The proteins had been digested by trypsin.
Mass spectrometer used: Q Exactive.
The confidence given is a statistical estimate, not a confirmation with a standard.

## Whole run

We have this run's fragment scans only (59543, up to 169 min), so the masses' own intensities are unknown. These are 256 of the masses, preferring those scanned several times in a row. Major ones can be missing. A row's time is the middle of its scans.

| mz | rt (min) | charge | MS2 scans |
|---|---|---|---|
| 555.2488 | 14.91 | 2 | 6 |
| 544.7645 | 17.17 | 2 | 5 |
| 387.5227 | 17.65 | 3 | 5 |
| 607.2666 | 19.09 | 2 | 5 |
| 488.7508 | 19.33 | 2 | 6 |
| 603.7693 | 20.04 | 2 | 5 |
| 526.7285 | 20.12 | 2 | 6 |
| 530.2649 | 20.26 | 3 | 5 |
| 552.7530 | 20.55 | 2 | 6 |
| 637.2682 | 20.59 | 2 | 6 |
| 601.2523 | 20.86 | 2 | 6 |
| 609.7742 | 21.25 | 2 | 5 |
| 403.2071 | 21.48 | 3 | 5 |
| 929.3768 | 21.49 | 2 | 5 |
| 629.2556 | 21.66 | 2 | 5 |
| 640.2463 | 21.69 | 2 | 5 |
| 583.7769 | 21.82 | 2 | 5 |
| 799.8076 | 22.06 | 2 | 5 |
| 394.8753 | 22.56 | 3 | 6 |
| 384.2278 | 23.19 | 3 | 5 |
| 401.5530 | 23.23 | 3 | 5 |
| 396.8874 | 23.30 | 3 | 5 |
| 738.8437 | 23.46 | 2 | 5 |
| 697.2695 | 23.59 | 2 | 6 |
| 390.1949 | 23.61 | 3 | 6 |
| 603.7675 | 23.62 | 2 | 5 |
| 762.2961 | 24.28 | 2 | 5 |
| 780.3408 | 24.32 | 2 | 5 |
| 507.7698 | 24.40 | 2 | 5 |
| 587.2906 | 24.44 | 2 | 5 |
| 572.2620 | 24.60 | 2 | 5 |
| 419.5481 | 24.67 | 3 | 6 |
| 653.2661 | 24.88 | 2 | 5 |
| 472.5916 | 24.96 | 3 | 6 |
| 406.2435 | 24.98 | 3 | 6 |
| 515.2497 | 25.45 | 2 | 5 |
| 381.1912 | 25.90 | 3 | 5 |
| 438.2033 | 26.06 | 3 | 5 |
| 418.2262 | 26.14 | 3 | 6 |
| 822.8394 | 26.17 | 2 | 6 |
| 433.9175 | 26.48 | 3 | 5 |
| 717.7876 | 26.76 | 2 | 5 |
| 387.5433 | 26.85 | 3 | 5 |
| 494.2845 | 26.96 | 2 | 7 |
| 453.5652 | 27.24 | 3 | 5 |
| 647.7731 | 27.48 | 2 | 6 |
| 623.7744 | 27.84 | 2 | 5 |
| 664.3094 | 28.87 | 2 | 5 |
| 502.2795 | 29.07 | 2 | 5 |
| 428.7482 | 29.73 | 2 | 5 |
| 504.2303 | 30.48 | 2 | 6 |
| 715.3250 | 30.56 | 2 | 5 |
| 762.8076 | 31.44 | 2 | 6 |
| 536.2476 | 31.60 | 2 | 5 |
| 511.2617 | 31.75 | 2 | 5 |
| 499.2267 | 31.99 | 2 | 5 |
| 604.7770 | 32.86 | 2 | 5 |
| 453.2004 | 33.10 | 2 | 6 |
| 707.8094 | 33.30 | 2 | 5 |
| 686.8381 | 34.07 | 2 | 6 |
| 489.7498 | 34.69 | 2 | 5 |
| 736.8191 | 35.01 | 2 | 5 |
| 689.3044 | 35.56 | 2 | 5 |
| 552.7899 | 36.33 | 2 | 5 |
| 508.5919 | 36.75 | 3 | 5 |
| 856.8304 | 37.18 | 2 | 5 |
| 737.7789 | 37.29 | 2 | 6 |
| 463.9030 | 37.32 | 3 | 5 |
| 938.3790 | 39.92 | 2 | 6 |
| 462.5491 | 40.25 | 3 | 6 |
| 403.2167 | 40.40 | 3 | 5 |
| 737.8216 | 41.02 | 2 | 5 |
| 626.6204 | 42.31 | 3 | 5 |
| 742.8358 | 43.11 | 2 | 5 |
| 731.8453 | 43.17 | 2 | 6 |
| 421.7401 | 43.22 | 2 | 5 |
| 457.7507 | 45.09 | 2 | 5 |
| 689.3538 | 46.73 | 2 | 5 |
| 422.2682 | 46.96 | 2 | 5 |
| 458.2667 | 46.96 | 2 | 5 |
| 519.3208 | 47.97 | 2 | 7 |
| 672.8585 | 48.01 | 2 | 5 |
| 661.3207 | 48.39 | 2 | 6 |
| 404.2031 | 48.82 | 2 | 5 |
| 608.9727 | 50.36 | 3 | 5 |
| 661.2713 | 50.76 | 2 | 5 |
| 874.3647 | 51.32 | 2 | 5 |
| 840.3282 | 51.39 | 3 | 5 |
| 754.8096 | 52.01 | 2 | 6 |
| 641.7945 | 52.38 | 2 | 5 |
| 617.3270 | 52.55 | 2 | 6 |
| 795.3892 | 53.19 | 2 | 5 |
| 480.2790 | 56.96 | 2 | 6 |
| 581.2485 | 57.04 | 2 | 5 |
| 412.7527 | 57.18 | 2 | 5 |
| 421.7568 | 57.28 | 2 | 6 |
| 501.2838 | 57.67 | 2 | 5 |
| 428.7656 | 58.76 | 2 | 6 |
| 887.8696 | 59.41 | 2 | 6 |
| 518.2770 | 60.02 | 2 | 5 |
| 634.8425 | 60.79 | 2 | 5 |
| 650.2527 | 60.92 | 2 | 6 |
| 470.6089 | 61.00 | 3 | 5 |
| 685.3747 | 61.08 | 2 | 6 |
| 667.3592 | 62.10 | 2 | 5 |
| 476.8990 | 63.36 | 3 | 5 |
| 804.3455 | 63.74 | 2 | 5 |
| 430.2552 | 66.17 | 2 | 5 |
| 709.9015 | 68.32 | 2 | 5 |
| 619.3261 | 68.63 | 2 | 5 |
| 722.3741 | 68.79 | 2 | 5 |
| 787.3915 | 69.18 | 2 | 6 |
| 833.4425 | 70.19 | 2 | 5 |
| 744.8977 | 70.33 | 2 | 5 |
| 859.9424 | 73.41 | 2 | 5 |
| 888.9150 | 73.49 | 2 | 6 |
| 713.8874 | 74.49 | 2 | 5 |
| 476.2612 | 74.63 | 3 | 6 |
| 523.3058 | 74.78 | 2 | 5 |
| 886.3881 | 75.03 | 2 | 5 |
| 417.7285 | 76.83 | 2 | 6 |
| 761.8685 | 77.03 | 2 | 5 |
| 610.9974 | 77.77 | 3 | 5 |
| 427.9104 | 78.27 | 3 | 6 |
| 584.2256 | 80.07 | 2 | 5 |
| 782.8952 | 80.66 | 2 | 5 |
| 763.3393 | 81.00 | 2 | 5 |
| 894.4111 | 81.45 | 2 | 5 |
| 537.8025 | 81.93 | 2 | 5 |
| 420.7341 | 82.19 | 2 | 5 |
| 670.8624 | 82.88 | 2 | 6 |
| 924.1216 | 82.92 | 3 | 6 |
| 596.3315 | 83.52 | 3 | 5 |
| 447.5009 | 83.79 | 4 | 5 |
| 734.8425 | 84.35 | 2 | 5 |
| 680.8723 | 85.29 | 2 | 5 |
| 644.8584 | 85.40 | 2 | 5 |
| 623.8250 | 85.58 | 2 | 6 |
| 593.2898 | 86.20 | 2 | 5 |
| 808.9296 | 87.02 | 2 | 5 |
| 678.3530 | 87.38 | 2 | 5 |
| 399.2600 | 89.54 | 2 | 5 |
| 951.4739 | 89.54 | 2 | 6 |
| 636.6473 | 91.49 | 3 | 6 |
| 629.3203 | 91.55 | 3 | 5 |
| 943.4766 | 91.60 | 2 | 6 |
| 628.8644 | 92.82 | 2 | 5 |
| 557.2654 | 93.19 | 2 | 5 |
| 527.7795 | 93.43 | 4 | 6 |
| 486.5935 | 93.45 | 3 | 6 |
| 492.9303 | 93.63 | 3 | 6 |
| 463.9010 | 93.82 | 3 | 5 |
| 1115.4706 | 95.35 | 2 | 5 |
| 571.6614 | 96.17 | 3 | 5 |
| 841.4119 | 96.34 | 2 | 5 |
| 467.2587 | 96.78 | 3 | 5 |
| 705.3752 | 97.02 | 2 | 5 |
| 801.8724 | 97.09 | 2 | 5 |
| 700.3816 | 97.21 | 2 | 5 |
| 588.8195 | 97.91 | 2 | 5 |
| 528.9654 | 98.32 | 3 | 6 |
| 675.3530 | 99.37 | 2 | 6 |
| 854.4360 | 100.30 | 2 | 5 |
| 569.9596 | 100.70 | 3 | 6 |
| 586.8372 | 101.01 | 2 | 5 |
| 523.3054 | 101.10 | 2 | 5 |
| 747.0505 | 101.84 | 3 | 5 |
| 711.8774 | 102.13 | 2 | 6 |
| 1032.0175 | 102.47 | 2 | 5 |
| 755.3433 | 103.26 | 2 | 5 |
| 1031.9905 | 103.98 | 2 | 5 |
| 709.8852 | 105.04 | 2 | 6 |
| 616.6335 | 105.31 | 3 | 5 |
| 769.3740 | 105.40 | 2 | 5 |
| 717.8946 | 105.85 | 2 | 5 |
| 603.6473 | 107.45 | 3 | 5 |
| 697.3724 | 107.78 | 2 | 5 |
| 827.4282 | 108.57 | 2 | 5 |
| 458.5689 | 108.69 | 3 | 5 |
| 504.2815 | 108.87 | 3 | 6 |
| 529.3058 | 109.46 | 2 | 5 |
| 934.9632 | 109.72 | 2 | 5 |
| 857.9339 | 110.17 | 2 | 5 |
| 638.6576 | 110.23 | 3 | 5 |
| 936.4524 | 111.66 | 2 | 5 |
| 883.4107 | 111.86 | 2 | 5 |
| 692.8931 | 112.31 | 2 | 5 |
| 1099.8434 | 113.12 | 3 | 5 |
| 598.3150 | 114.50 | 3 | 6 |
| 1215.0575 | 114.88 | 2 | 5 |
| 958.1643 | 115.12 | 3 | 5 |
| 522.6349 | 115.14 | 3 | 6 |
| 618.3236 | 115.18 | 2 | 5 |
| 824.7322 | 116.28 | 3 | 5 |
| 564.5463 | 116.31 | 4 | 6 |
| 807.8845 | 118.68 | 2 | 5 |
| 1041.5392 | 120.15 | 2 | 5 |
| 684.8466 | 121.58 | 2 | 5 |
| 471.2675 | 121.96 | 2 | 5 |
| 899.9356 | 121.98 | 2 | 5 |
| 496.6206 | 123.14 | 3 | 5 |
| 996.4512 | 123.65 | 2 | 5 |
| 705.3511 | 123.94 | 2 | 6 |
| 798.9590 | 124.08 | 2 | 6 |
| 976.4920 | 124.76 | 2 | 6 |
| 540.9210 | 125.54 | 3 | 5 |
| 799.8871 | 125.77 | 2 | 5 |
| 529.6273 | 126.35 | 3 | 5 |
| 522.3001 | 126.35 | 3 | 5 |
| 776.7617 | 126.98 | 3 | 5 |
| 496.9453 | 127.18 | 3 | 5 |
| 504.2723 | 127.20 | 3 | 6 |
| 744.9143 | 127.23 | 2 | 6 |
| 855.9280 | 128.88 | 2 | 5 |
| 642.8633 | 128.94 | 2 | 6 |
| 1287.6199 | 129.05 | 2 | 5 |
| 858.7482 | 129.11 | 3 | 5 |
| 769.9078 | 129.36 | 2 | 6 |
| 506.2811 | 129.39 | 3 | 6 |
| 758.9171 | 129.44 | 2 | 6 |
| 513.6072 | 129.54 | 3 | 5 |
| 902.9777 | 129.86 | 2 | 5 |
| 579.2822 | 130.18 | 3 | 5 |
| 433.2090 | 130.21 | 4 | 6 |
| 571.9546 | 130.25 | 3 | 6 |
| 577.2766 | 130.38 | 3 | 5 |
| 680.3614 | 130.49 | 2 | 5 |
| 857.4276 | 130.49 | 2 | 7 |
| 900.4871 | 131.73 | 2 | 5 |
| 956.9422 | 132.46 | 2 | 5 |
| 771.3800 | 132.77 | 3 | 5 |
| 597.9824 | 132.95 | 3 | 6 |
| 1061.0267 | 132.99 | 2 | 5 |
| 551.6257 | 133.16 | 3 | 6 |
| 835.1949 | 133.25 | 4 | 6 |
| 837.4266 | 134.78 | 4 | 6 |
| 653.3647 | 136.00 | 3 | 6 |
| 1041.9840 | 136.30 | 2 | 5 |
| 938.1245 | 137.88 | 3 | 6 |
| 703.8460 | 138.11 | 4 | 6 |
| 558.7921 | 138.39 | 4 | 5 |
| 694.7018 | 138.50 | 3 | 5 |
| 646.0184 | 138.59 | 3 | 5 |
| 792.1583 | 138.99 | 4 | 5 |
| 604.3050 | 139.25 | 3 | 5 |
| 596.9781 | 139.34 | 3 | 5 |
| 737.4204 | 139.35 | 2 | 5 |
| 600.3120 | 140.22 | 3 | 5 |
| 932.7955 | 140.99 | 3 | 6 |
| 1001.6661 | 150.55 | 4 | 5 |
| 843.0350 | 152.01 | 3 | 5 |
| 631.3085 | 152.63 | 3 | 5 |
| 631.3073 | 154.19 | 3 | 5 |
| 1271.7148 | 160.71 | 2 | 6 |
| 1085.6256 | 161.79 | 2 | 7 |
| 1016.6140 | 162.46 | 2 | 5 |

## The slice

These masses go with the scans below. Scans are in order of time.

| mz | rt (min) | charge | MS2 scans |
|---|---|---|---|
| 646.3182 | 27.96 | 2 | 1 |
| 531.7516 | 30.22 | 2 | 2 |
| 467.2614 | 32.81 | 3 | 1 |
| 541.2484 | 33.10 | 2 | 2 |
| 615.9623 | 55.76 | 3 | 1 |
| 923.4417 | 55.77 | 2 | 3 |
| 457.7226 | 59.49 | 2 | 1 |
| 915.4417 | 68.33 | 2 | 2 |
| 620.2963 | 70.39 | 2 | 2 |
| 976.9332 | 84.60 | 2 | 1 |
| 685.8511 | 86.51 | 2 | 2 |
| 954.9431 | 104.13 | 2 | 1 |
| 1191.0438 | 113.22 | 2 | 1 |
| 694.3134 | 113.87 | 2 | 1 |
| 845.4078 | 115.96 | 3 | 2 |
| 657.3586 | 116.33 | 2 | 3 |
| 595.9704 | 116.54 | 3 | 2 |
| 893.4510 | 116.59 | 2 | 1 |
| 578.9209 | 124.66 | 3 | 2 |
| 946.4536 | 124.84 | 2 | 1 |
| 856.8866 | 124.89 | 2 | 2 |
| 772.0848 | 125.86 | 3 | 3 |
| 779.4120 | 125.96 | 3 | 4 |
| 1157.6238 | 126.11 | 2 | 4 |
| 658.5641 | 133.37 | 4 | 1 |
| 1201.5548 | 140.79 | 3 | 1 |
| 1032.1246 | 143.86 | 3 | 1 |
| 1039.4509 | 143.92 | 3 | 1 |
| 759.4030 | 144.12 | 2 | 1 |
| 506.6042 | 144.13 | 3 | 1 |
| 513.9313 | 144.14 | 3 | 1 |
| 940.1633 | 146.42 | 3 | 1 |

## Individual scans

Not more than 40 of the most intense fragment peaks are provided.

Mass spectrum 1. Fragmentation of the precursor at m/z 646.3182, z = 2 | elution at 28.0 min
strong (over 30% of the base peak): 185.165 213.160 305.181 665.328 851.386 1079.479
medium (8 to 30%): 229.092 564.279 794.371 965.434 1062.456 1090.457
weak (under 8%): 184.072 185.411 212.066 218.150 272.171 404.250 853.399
Ions assigned:
  218.150 y2
  305.181 y3
  404.250 y4
  564.279 y5
  665.328 y6
  794.371 y7
  851.386 y8
  965.434 y9
  1079.479 y10
  213.160 b2
  1062.456 y10-17
  185.165 a2
  229.092 internal NN
Plausible peptides:
  VINNGETC(+57.02)VSAK 99%

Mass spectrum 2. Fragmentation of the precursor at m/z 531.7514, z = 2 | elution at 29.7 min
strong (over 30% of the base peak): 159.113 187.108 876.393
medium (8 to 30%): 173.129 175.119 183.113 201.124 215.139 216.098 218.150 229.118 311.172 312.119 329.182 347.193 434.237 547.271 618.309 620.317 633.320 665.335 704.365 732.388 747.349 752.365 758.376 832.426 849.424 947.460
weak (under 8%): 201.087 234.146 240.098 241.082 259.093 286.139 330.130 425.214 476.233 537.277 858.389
Ions assigned:
  218.150 y2
  347.193 y3
  476.233 y4
  547.271 y5
  618.309 y6
  747.349 y7
  876.393 y8
  187.108 b2
  201.124 y2-17
  329.182 y3-18
  858.389 y8-18
  159.113 a2
  201.087 internal EA
  229.118 internal VE
  241.082 internal EE-18
  259.093 internal EE
  312.119 internal EEA-18
  330.130 internal EEA
Plausible peptides:
  SVEEAAEEAK 99%

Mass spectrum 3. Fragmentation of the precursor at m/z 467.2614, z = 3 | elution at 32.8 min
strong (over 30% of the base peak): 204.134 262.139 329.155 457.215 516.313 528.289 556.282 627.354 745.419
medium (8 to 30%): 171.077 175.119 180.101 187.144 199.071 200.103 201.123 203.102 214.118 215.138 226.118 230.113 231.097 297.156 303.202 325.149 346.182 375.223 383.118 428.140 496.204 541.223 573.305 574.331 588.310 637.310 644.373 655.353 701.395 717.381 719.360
Ions assigned:
  204.134 y2
  303.202 y3
  516.313 y6
  644.373 y7
  745.419 y8
  329.155 b3
  457.215 b4
  556.282 b5
  655.353 b6
  528.289 a5
  627.354 a6
  201.123 internal VT
  214.118 internal GGV
  230.113 internal TQ
Plausible peptides:
  RGDQVVTQGGVVGK 99%

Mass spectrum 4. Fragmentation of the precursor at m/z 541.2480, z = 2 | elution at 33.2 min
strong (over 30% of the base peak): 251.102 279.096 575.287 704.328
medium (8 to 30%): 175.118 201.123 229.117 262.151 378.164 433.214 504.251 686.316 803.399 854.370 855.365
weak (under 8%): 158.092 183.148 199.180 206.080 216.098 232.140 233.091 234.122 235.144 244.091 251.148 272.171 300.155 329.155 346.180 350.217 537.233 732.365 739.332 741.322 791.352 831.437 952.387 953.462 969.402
Ions assigned:
  175.118 y1
  232.140 y2
  346.180 y3
  433.214 y4
  504.251 y5
  575.287 y6
  704.328 y7
  803.399 y8
  279.096 b2
  378.164 b3
  158.092 y1-17
  329.155 y3-17
  686.316 y7-18
  251.102 a2
  201.123 internal VE-28
  229.117 internal VE
  300.155 internal VEA
Plausible peptides:
  DYVEAASNGR 99%

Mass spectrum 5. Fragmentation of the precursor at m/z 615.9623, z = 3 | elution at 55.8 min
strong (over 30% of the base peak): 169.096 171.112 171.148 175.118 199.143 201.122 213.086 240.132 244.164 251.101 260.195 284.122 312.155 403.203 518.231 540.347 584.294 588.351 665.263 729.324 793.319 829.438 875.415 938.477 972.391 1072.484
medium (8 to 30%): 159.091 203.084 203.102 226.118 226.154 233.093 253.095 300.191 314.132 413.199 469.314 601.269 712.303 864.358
Ions assigned:
  175.118 y1
  403.203 y3
  518.231 y4
  665.263 y5
  793.319 y6
  864.358 y7
  199.143 b2
  300.191 b3
  601.269 y5-64
  729.324 y6-64
  171.148 a2
  312.155 internal PDV
  314.132 internal TPD
  413.199 internal VTPD
Plausible peptides:
  VVTPDVVGNTAQM(+15.99)DNNR 99%

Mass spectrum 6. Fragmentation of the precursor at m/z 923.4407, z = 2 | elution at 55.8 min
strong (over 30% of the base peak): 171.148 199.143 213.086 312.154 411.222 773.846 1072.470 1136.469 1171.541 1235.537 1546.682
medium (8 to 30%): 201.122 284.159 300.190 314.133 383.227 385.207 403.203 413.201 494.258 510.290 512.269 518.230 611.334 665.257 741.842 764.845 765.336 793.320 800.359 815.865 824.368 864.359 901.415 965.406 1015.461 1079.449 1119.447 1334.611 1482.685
The same neutral mass as scan 5, at another charge and at about the same time. Shared peaks include scan 5's b2, b3, y3, y4, y5, y6 and y7.
Ions assigned:
  403.203 y3
  518.230 y4
  665.257 y5
  793.320 y6
  864.359 y7
  965.406 y8
  1079.449 y9
  1136.469 y10
  1235.537 y11
  1334.611 y12
  1546.682 y14
  773.846 y14^2+
  824.368 y15^2+
  199.143 b2
  300.190 b3
  512.269 b5
  611.334 b6
  800.359 y7-64
  1072.470 y10-64
  1119.447 y10-17
  1171.541 y11-64
  1482.685 y14-64
  741.842 y14-64^2+
  764.845 y14-18^2+
  765.336 y14-17^2+
  494.258 b5-18
  171.148 a2
  201.122 internal VT
  213.086 internal PD
  312.154 internal PDV
  314.133 internal TPD
  411.222 internal PDVV
  413.201 internal VTPD
Plausible peptides:
  VVTPDVVGNTAQM(+15.99)DNNR 99%

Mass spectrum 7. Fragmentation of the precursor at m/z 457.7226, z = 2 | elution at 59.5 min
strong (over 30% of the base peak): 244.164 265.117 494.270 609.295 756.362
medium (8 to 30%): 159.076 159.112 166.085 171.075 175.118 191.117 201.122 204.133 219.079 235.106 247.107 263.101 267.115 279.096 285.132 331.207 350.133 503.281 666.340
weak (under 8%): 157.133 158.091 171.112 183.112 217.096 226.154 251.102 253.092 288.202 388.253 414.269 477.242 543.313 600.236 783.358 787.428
Ions assigned:
  175.118 y1
  331.207 y3
  494.270 y4
  609.295 y5
  756.362 y6
  159.076 b2
  158.091 y1-17
  477.242 y4-17
  235.106 internal FD-28
  251.102 internal DY-28
  263.101 internal FD
  279.096 internal DY
Plausible peptides:
  SAFDYGVR 99%

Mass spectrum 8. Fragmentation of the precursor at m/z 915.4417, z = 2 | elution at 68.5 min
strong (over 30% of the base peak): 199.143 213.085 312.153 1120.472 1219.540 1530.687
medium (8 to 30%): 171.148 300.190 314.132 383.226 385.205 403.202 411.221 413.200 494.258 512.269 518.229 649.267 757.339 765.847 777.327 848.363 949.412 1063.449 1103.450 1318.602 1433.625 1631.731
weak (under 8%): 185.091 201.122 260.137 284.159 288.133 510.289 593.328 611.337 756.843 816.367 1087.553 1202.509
Compared with scan 5, the neutral mass is about 16.00 Da lighter. Shared peaks include that scan's b2, b3, y3 and y4. Moved by the same mass: that scan's y5 to 649.267, y6 to 777.327, y7 to 848.363.
Ions assigned:
  403.202 y3
  518.229 y4
  649.267 y5
  777.327 y6
  848.363 y7
  949.412 y8
  1063.449 y9
  1120.472 y10
  1219.540 y11
  1318.602 y12
  1433.625 y13
  1530.687 y14
  765.847 y14^2+
  1631.731 y15
  816.367 y15^2+
  199.143 b2
  300.190 b3
  512.269 b5
  611.337 b6
  1103.450 y10-17
  1202.509 y11-17
  756.843 y14-18^2+
  757.339 y14-17^2+
  494.258 b5-18
  593.328 b6-18
  171.148 a2
  185.091 internal PD-28
  201.122 internal VT
  213.085 internal PD
  312.153 internal PDV
  314.132 internal TPD
  411.221 internal PDVV
  413.200 internal VTPD
Plausible peptides:
  VVTPDVVGNTAQMDNNR 99%

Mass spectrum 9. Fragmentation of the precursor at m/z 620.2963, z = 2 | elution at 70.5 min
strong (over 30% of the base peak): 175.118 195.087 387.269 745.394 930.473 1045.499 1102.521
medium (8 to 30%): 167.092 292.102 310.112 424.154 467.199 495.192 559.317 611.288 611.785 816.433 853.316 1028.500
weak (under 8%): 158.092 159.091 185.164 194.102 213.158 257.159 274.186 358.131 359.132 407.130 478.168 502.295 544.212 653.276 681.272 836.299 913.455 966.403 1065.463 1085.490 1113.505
Ions assigned:
  175.118 y1
  274.186 y2
  387.269 y3
  502.295 y4
  559.317 y5
  745.394 y6
  816.433 y7
  930.473 y8
  1045.499 y9
  1102.521 y10
  195.087 b2
  310.112 b3
  424.154 b4
  495.192 b5
  681.272 b6
  853.316 b8
  966.403 b9
  1065.463 b10
  158.092 y1-17
  257.159 y2-17
  913.455 y8-17
  1085.490 y10-17
  292.102 b3-18
  407.130 b4-17
  478.168 b5-17
  167.092 a2
  467.199 a5
  653.276 a6
  611.288 p-18^2+
  611.785 p-17^2+
  185.164 internal IV-28
  213.158 internal IV
  358.131 internal GDNA
  359.132 internal WGD
  159.091 Imm-W
Plausible peptides:
  HGDNAWGDIVR 99%

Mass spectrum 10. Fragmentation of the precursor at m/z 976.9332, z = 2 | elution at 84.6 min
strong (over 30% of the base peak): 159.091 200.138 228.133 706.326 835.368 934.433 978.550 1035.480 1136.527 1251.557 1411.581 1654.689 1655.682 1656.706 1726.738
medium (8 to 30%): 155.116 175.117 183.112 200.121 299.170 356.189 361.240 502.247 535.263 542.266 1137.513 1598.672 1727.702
Ions assigned:
  175.117 y1
  535.263 y5
  706.326 y7
  835.368 y8
  934.433 y9
  1035.480 y10
  1136.527 y11
  1251.557 y12
  1411.581 y13
  1654.689 y15
  228.133 b2
  299.170 b3
  356.189 b4
  542.266 b5
  200.138 a2
  159.091 Imm-W
  1655.682 y15 13C
Plausible peptides:
  NIAGWC(+57.02)DTTVEGNSMAAR 99%

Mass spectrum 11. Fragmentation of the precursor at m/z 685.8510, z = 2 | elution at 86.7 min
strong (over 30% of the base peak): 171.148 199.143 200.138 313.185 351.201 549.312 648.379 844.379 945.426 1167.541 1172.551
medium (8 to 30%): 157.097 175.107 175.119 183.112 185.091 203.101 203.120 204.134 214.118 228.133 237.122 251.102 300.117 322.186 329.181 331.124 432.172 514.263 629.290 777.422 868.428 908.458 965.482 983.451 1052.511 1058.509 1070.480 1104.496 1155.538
Ions assigned:
  844.379 y9
  945.426 y10
  1058.509 y11
  157.097 b2
Plausible peptides:
  VGRLTSGGYSVAFG 35%

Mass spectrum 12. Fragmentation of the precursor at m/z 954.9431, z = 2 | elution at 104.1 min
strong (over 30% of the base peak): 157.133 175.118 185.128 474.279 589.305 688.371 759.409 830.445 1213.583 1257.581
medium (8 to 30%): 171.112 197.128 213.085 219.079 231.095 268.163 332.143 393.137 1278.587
Ions assigned:
  175.118 y1
  474.279 y3
  589.305 y4
  688.371 y5
  759.409 y6
  830.445 y7
  185.128 b2
  1213.583 y11-64
  268.163 b3-18
  157.133 a2
  171.112 internal AV
  213.085 internal TE-18
  231.095 internal TE
  332.143 internal TET
Plausible peptides:
  ALTETDGNM(+15.99)EAAVDWLR selected as M+1 75%
  ALTETDGN(+0.98)M(+15.99)EAAVDWLR 10%
Either deamidation, or the instrument picked a heavier isotope.

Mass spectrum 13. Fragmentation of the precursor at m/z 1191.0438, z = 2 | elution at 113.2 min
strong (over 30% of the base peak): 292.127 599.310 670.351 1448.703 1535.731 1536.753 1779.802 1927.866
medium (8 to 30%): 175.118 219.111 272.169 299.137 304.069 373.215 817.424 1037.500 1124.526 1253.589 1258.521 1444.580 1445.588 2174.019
Ions assigned:
  175.118 y1
  272.169 y2
  373.215 y3
  599.310 y5
  670.351 y6
  1037.500 y9
  1124.526 y10
  1448.703 y13
  1535.731 y14
  1779.802 y16
  292.127 b3
  219.111 internal FA
Plausible peptides:
  AGYYFDESPVQSGYFAPETPR 99%

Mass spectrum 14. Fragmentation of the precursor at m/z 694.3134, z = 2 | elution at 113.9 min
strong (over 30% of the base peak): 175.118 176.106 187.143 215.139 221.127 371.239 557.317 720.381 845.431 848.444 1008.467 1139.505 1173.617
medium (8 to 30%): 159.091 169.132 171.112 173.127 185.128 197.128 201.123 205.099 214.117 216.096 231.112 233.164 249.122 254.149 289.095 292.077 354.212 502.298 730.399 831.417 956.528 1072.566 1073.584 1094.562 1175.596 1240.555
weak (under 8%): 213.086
Ions assigned:
  175.118 y1
  371.239 y3
  557.317 y4
  720.381 y5
  848.444 y6
  1008.467 y7
  1139.505 y8
  1240.555 y9
  249.122 b2
  354.212 y3-17
  831.417 y6-17
  231.112 b2-18
  221.127 a2
  169.132 internal PV-28
  197.128 internal PV
  289.095 internal C(+57.02)Q
  292.077 internal MC(+57.02)
  159.091 Imm-W
Plausible peptides:
  FTMC(+57.02)QYWPVR 90%

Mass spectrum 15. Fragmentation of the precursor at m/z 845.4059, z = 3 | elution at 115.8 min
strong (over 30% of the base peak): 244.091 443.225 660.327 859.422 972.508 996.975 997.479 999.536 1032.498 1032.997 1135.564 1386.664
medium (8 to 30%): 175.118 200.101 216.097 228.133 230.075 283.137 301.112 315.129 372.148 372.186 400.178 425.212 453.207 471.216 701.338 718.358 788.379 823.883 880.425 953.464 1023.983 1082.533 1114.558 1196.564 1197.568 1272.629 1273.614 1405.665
Ions assigned:
  175.118 y1
  660.327 y6
  788.379 y7
  859.422 y8
  972.508 y9
  1135.564 y10
  1272.629 y11
  1386.664 y12
  953.464 y16^2+
  996.975 y17^2+
  1032.498 y18^2+
  1196.564 y22^2+
  200.101 b3
  315.129 b4
  372.148 b5
  471.216 b6
  1023.983 y18-17^2+
  453.207 b6-18
  443.225 a6
  228.133 internal GVA
  230.075 internal GDG
  244.091 internal AGD
  301.112 internal AGDG
  997.479 y17^2+ 13C
  1032.997 y18^2+ 13C
Plausible peptides:
  AAGDGVASFLC(+57.02)VNHYIAQPASTER 99%

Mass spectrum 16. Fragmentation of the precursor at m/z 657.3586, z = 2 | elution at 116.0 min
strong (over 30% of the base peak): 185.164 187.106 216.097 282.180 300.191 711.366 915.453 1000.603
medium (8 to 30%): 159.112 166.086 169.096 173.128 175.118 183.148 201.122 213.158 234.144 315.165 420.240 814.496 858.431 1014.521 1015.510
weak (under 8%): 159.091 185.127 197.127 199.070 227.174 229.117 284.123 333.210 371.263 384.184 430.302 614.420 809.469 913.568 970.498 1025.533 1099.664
Ions assigned:
  234.144 y2
  333.210 y3
  420.240 y4
  711.366 y7
  858.431 y8
  915.453 y9
  1014.521 y10
  187.106 b2
  300.191 b3
  169.096 b2-18
  282.180 b3-18
  159.112 a2
  173.128 internal SL-28
  185.164 internal LV-28
  201.122 internal SL
  213.158 internal LV
Plausible peptides:
  VSLVGFGSFSVSK 99%

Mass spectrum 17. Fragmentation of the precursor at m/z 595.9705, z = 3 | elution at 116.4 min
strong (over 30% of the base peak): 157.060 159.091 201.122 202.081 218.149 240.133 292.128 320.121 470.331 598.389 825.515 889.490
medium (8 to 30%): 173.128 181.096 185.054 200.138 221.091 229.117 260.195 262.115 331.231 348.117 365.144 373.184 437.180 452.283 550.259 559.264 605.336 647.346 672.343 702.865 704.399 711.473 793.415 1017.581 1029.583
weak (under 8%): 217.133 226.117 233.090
Ions assigned:
  218.149 y2
  331.231 y3
  889.490 y7
  1017.581 y8
  647.346 y10^2+
  202.081 b2
  365.144 b3
  200.138 y2-18
  201.122 y2-17
  702.865 y11-17^2+
  185.054 b2-17
  348.117 b3-17
  373.184 internal PFQ
  559.264 internal PFQW
  672.343 internal PFQWL
  159.091 Imm-W
Plausible peptides:
  SNYQFEKPFQWLAK 99%

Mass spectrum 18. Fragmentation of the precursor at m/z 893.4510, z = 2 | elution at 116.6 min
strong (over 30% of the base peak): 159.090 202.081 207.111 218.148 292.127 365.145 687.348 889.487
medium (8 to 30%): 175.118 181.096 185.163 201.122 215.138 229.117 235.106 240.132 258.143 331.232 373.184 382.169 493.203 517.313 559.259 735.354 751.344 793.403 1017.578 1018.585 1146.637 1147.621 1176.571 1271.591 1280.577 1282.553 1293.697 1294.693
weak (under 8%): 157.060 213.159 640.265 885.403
Same neutral mass as scan 17, in a different charge state and at about the same time. Recurring here: that scan's b2, b3, y2, y3, y7 and y8.
Ions assigned:
  218.148 y2
  331.232 y3
  517.313 y4
  889.487 y7
  1017.578 y8
  1146.637 y9
  1293.697 y10
  202.081 b2
  365.145 b3
  493.203 b4
  640.265 b5
  201.122 y2-17
  240.132 internal EK-18
  258.143 internal EK
  292.127 internal YQ
  373.184 internal PFQ
  559.259 internal PFQW
  159.090 Imm-W
  1294.693 y10 13C
Plausible peptides:
  SNYQFEKPFQWLAK 99%

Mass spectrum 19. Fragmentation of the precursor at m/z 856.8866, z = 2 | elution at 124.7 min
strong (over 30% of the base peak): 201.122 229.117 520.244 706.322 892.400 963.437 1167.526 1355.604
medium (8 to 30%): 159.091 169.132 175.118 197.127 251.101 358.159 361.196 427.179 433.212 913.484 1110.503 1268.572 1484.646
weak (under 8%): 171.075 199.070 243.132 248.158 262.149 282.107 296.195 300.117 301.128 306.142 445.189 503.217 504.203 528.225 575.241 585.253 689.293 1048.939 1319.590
Ions assigned:
  175.118 y1
  262.149 y2
  433.212 y4
  520.244 y5
  706.322 y6
  892.400 y7
  963.437 y8
  1110.503 y9
  1167.526 y10
  1268.572 y11
  1355.604 y12
  1484.646 y13
  229.117 b2
  358.159 b3
  445.189 b4
  503.217 y5-17
  689.293 y6-17
  427.179 b4-18
  528.225 b5-18
  585.253 b6-18
  201.122 a2
  243.132 internal IE
  306.142 internal TGF
  159.091 Imm-W
Plausible peptides:
  DIESTGFAWWSGNSR 99%

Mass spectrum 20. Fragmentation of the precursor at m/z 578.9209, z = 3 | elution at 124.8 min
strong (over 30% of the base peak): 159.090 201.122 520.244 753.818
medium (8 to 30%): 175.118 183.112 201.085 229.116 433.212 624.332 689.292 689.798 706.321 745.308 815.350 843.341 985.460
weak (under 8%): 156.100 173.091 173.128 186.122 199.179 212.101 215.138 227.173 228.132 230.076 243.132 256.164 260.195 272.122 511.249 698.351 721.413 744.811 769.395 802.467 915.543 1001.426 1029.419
Ions assigned:
  175.118 y1
  433.212 y4
  520.244 y5
  706.321 y6
  753.818 y13^2+
  229.116 b2
  843.341 b8
  1029.419 b9
  689.292 y6-17
  744.811 y13-18^2+
  745.308 y13-17^2+
  201.122 a2
  815.350 a8
  1001.426 a9
  159.090 Imm-W
Plausible peptides:
  DIESTGFAWWSGNSR + a sodium ion in place of a proton (+21.982 Da) (site open) 40%

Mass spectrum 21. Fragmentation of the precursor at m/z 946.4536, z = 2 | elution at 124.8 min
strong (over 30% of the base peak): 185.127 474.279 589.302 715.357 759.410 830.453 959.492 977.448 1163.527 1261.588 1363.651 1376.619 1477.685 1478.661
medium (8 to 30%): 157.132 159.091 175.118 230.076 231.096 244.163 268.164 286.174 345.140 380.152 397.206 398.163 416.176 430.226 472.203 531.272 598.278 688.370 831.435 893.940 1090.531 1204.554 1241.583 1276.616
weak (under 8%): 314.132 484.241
Ions assigned:
  175.118 y1
  474.279 y3
  589.302 y4
  688.370 y5
  759.410 y6
  830.453 y7
  959.492 y8
  1090.531 y9
  1204.554 y10
  1261.588 y11
  1376.619 y12
  1477.685 y13
  185.127 b2
  286.174 b3
  268.164 b3-18
  397.206 b4-18
  157.132 a2
  231.096 internal TE
  159.091 Imm-W
Plausible peptides:
  ALTETDGNMEAAVDWLR 90%

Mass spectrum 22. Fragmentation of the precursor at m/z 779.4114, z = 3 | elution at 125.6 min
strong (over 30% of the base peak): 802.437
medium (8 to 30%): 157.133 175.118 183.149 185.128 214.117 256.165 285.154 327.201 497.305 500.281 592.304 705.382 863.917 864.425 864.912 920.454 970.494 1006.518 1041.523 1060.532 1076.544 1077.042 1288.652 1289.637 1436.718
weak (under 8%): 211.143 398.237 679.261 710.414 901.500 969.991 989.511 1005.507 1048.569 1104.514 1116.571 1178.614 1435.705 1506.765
Ions assigned:
  175.118 y1
  592.304 y5
  705.382 y6
  802.437 y7
  901.500 y8
  1048.569 y9
  863.917 y16^2+
  920.454 y17^2+
  969.991 y18^2+
  1005.507 y19^2+
  1076.544 y21^2+
  185.128 b2
  256.165 b3
  327.201 b4
  398.237 b5
  497.305 b6
  989.511 b11
  1060.532 b12
  1288.652 b14
  1435.705 b15
  157.133 a2
  183.149 internal PL-28
  211.143 internal PL
  214.117 internal AAA
  864.425 y16^2+ 13C
  1077.042 y21^2+ 13C
  1436.718 b15 13C
Plausible peptides:
  AIAAAVLGDGQAVEFVPLTSQTR, carrying a sodium ion in place of a proton (+21.982 Da) at an undetermined site 90%

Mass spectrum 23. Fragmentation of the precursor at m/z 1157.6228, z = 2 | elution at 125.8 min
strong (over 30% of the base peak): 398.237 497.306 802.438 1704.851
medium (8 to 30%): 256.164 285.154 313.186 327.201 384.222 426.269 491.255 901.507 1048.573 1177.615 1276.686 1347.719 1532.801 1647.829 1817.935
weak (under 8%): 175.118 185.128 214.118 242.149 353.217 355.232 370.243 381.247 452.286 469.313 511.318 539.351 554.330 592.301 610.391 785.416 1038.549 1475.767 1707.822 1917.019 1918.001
Compared with scan 22, the neutral mass is about 21.98 Da lighter. Recurring here: scan 22's b4, b5, b6, y1, y5, y7, y8 and y9. Moved by the same mass: that scan's b12 to 1038.549.
Ions assigned:
  175.118 y1
  491.255 y4
  592.301 y5
  802.438 y7
  901.507 y8
  1048.573 y9
  1177.615 y10
  1276.686 y11
  1347.719 y12
  1475.767 y13
  1532.801 y14
  1647.829 y15
  1704.851 y16
  1817.935 y17
  185.128 b2
  256.164 b3
  327.201 b4
  398.237 b5
  497.306 b6
  610.391 b7
  1038.549 b12
  785.416 y7-17
  370.243 a5
  469.313 a6
  214.118 internal AAA
  242.149 internal AAV
  313.186 internal AAAV
  355.232 internal AAVL
Plausible peptides:
  AIAAAVLGDGQAVEFVPLTSQTR 99%

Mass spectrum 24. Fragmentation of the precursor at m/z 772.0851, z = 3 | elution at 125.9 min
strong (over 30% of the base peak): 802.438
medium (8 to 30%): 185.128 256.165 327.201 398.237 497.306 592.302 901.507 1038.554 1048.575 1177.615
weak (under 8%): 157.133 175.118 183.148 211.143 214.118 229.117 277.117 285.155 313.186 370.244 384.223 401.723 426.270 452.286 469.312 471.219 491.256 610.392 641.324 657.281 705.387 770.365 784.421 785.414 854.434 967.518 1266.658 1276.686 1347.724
The same neutral mass as scan 23, at another charge and at about the same time. The peaks in common include that scan's y4, y5, y7, y8, y9, y10, y11 and y12.
Ions assigned:
  175.118 y1
  491.256 y4
  592.302 y5
  705.387 y6
  802.438 y7
  401.723 y7^2+
  901.507 y8
  1048.575 y9
  1177.615 y10
  1276.686 y11
  1347.724 y12
  185.128 b2
  256.165 b3
  327.201 b4
  398.237 b5
  497.306 b6
  610.392 b7
  967.518 b11
  1038.554 b12
  1266.658 b14
  784.421 y7-18
  785.414 y7-17
  157.133 a2
  370.244 a5
  469.312 a6
  183.148 internal PL-28
  211.143 internal PL
  214.118 internal AAA
  229.117 internal VE
  277.117 internal EF
  313.186 internal AAAV
Plausible peptides:
  AIAAAVLGDGQAVEFVPLTSQTR 99%

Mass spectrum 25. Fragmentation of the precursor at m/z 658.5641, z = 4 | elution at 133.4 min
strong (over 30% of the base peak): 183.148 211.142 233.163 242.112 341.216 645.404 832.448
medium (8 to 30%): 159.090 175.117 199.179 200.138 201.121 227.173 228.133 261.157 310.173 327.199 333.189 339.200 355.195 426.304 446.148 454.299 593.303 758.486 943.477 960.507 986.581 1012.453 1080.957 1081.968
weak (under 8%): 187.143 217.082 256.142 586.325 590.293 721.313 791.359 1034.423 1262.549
Ions assigned: nothing assigned
Plausible peptides: not identified

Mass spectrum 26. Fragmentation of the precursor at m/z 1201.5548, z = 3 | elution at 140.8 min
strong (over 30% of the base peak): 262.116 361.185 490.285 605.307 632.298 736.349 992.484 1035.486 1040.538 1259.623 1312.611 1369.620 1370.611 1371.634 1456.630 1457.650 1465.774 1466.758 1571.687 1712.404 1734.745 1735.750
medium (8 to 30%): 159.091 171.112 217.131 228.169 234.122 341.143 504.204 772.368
Ions assigned:
  490.285 y4
  605.307 y5
  736.349 y6
  1035.486 y9
  1312.611 y11
  1369.620 y12
  1456.630 y13
  1571.687 y14
  1734.745 y15
  262.116 b2
  361.185 b3
  992.484 b8
  234.122 a2
  171.112 internal GL
  228.169 internal VK
  341.143 internal PDQ
  504.204 internal PDQY
  1370.611 y12 13C
  1735.750 y15 13C
Plausible peptides:
  NFVKPDQYPFTSAAGLEYDSGNYDALMDTLEK selected as M+3 90%

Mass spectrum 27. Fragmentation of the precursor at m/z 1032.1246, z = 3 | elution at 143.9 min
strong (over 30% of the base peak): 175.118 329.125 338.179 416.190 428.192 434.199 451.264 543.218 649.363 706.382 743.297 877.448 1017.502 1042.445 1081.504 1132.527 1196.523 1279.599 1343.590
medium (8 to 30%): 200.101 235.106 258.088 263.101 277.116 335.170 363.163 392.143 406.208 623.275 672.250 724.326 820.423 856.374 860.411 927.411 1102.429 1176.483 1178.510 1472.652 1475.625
Ions assigned:
  175.118 y1
  338.179 y2
  451.264 y3
  649.363 y5
  706.382 y6
  820.423 y7
  877.448 y8
  1081.504 y10
  1196.523 y11
  1343.590 y12
  1472.652 y13
  363.163 b4
  434.199 b5
  1176.483 b12
  1475.625 b15
  860.411 y8-17
  1017.502 y10-64
  1132.527 y11-64
  1178.510 y11-18
  1279.599 y12-64
  416.190 b5-18
  335.170 a4
  406.208 a5
  235.106 internal SF
  258.088 internal PC(+57.02)
  263.101 internal DF
  277.116 internal FE
  329.125 internal APC(+57.02)
  392.143 internal DFE
  428.192 internal PC(+57.02)AV
  543.218 internal PC(+57.02)AVD
Plausible peptides:
  AGSFAPC(+57.02)AVDEALADFEFDGM(+15.99)GNGPTLYR 99%

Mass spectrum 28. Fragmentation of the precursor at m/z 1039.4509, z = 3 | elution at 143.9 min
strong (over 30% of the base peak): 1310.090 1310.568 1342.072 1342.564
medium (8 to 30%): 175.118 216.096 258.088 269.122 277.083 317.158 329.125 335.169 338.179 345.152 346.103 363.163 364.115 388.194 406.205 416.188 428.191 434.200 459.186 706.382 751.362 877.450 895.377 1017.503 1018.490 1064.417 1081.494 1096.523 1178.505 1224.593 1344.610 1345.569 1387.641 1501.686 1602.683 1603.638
Ions assigned:
  175.118 y1
  338.179 y2
  706.382 y6
  877.450 y8
  1081.494 y10
  1342.072 y24^2+
  216.096 b3
  363.163 b4
  434.200 b5
  1017.503 y10-64
  1602.683 y14-17
  345.152 b4-18
  416.188 b5-18
  335.169 a4
  406.205 a5
  269.122 internal NGP
  329.125 internal APC(+57.02)
  428.191 internal PC(+57.02)AV
  1342.564 y24^2+ 13C
Plausible peptides:
  AGSFAPC(+57.02)AVDEALADFEFDGM(+15.99)GNGPTLYR + a sodium ion in place of a proton (+21.982 Da) (site open) 40%

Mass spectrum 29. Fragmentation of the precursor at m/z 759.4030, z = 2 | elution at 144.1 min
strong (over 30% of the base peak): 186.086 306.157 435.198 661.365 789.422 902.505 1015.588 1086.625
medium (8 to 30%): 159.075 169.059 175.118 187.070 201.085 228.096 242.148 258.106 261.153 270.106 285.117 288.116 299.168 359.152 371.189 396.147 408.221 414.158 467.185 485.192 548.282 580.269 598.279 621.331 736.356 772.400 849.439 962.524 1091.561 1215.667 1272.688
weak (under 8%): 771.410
Ions assigned:
  175.118 y1
  306.157 y2
  435.198 y3
  548.282 y4
  661.365 y5
  789.422 y6
  902.505 y7
  1015.588 y8
  1086.625 y9
  1215.667 y10
  1272.688 y11
  771.410 y6-18
  772.400 y6-17
  228.096 b3-18
  285.117 b4-18
  414.158 b5-18
  485.192 b6-18
  598.279 b7-18
  159.075 internal TG
  169.059 internal GE-18
  187.070 internal GE
  201.085 internal EA
  242.148 internal LQ
  258.106 internal GEA
  270.106 internal TGE-18
  288.116 internal TGE
  359.152 internal TGEA
  371.189 internal GEAL
Plausible peptides:
  GSTGEALLQLLEMR 99%

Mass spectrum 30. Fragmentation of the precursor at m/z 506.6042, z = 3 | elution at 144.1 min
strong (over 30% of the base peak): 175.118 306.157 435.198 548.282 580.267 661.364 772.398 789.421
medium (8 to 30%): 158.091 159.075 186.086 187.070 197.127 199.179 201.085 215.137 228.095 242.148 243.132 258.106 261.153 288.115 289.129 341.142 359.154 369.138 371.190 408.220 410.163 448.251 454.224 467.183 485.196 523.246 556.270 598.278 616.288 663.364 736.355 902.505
The same neutral mass as scan 29, in a different charge state and at about the same time. Shared peaks include that scan's y1, y2, y3, y4, y5, y6 and y7.
Ions assigned:
  175.118 y1
  306.157 y2
  435.198 y3
  548.282 y4
  661.364 y5
  789.421 y6
  902.505 y7
  616.288 b7
  158.091 y1-17
  289.129 y2-17
  772.398 y6-17
  228.095 b3-18
  485.196 b6-18
  598.278 b7-18
  159.075 internal TG
  187.070 internal GE
  201.085 internal EA
  215.137 internal LE-28
  242.148 internal LQ
  243.132 internal LE
  258.106 internal GEA
  288.115 internal TGE
  359.154 internal TGEA
  371.190 internal GEAL
Plausible peptides:
  GSTGEALLQLLEMR 99%

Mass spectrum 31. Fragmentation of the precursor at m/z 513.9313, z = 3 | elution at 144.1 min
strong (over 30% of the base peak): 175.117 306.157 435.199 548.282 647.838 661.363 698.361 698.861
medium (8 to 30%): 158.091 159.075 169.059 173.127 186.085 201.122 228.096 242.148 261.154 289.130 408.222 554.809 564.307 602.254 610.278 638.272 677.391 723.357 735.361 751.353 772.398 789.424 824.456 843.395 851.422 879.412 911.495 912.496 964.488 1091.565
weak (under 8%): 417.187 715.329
Compared with scan 29, the neutral mass is about 21.98 Da heavier. The peaks in common include scan 29's y1, y2, y3, y4, y5 and y6.
Ions assigned:
  175.117 y1
  306.157 y2
  435.199 y3
  548.282 y4
  661.363 y5
  789.424 y6
  647.838 y11^2+
  698.361 y12^2+
  638.272 b7
  751.353 b8
  879.412 b9
  158.091 y1-17
  289.130 y2-17
  417.187 y3-18
  772.398 y6-17
  228.096 b3-18
  610.278 a7
  723.357 a8
  159.075 internal TG
  242.148 internal LQ
  698.861 y12^2+ 13C
Plausible peptides:
  GSTGEALLQLLEMR with a sodium ion in place of a proton (+21.982 Da) (unlocalised) 90%

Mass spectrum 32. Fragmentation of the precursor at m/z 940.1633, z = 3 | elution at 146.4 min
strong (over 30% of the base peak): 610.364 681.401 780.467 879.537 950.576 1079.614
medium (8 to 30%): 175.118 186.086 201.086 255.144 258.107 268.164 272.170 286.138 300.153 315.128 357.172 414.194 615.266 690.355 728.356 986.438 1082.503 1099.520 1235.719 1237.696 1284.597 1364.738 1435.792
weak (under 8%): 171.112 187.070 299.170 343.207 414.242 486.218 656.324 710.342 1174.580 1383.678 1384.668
Ions assigned:
  175.118 y1
  272.170 y2
  343.207 y3
  414.242 y4
  610.364 y6
  681.401 y7
  780.467 y8
  879.537 y9
  950.576 y10
  1079.614 y11
  1364.738 y14
  1435.792 y15
  187.070 b2
  315.128 b3
  414.194 b4
  615.266 b6
  728.356 b7
  986.438 b9
  1099.520 b10
  1284.597 b12
  1383.678 b13
  255.144 y2-17
  710.342 b7-18
  1082.503 b10-17
  171.112 internal LG
  186.086 internal GQ
  201.086 internal AE
  258.107 internal AEG
  268.164 internal VAP
  286.138 internal EGV
  299.170 internal LGQ
  300.153 internal ELG
  357.172 internal VAEG
Plausible peptides:
  ADQVNSLEELGQVAEGVEAVVAPVAAPR 90%

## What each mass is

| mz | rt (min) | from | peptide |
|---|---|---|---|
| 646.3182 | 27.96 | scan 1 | VINNGETC(+57.02)VSAK |
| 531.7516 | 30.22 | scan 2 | SVEEAAEEAK |
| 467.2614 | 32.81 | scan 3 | RGDQVVTQGGVVGK |
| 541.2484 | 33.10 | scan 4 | DYVEAASNGR |
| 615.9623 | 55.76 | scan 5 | VVTPDVVGNTAQM(+15.99)DNNR |
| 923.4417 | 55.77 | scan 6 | VVTPDVVGNTAQM(+15.99)DNNR |
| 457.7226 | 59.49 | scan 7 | SAFDYGVR |
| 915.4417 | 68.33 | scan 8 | VVTPDVVGNTAQMDNNR |
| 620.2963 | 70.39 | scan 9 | HGDNAWGDIVR |
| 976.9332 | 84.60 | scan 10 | NIAGWC(+57.02)DTTVEGNSMAAR |
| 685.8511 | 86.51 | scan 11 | VGRLTSGGYSVAFG (only a guess) |
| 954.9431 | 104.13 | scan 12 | ALTETDGNM(+15.99)EAAVDWLR selected as M+1 (uncertain) |
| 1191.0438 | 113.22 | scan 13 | AGYYFDESPVQSGYFAPETPR |
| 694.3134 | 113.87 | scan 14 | FTMC(+57.02)QYWPVR |
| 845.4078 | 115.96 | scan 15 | AAGDGVASFLC(+57.02)VNHYIAQPASTER |
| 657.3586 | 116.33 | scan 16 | VSLVGFGSFSVSK |
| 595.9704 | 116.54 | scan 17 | SNYQFEKPFQWLAK |
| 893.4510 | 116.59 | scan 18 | SNYQFEKPFQWLAK |
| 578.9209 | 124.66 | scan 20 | DIESTGFAWWSGNSR and a sodium ion in place of a proton (+21.982 Da), position not fixed by the fragments (only a guess) |
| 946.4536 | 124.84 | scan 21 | ALTETDGNMEAAVDWLR |
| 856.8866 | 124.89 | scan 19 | DIESTGFAWWSGNSR |
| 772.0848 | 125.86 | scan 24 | AIAAAVLGDGQAVEFVPLTSQTR |
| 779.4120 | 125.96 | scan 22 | AIAAAVLGDGQAVEFVPLTSQTR and a sodium ion in place of a proton (+21.982 Da), position not fixed by the fragments |
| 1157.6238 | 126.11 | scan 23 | AIAAAVLGDGQAVEFVPLTSQTR |
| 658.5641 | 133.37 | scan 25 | unassigned |
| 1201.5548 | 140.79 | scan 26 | NFVKPDQYPFTSAAGLEYDSGNYDALMDTLEK selected as M+3 |
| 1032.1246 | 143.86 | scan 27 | AGSFAPC(+57.02)AVDEALADFEFDGM(+15.99)GNGPTLYR |
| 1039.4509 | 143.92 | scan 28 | AGSFAPC(+57.02)AVDEALADFEFDGM(+15.99)GNGPTLYR, carrying a sodium ion in place of a proton (+21.982 Da) at an undetermined site (only a guess) |
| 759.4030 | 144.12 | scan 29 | GSTGEALLQLLEMR |
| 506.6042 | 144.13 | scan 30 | GSTGEALLQLLEMR |
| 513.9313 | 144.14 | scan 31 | GSTGEALLQLLEMR + a sodium ion in place of a proton (+21.982 Da) (site open) |
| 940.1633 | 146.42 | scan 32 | ADQVNSLEELGQVAEGVEAVVAPVAAPR |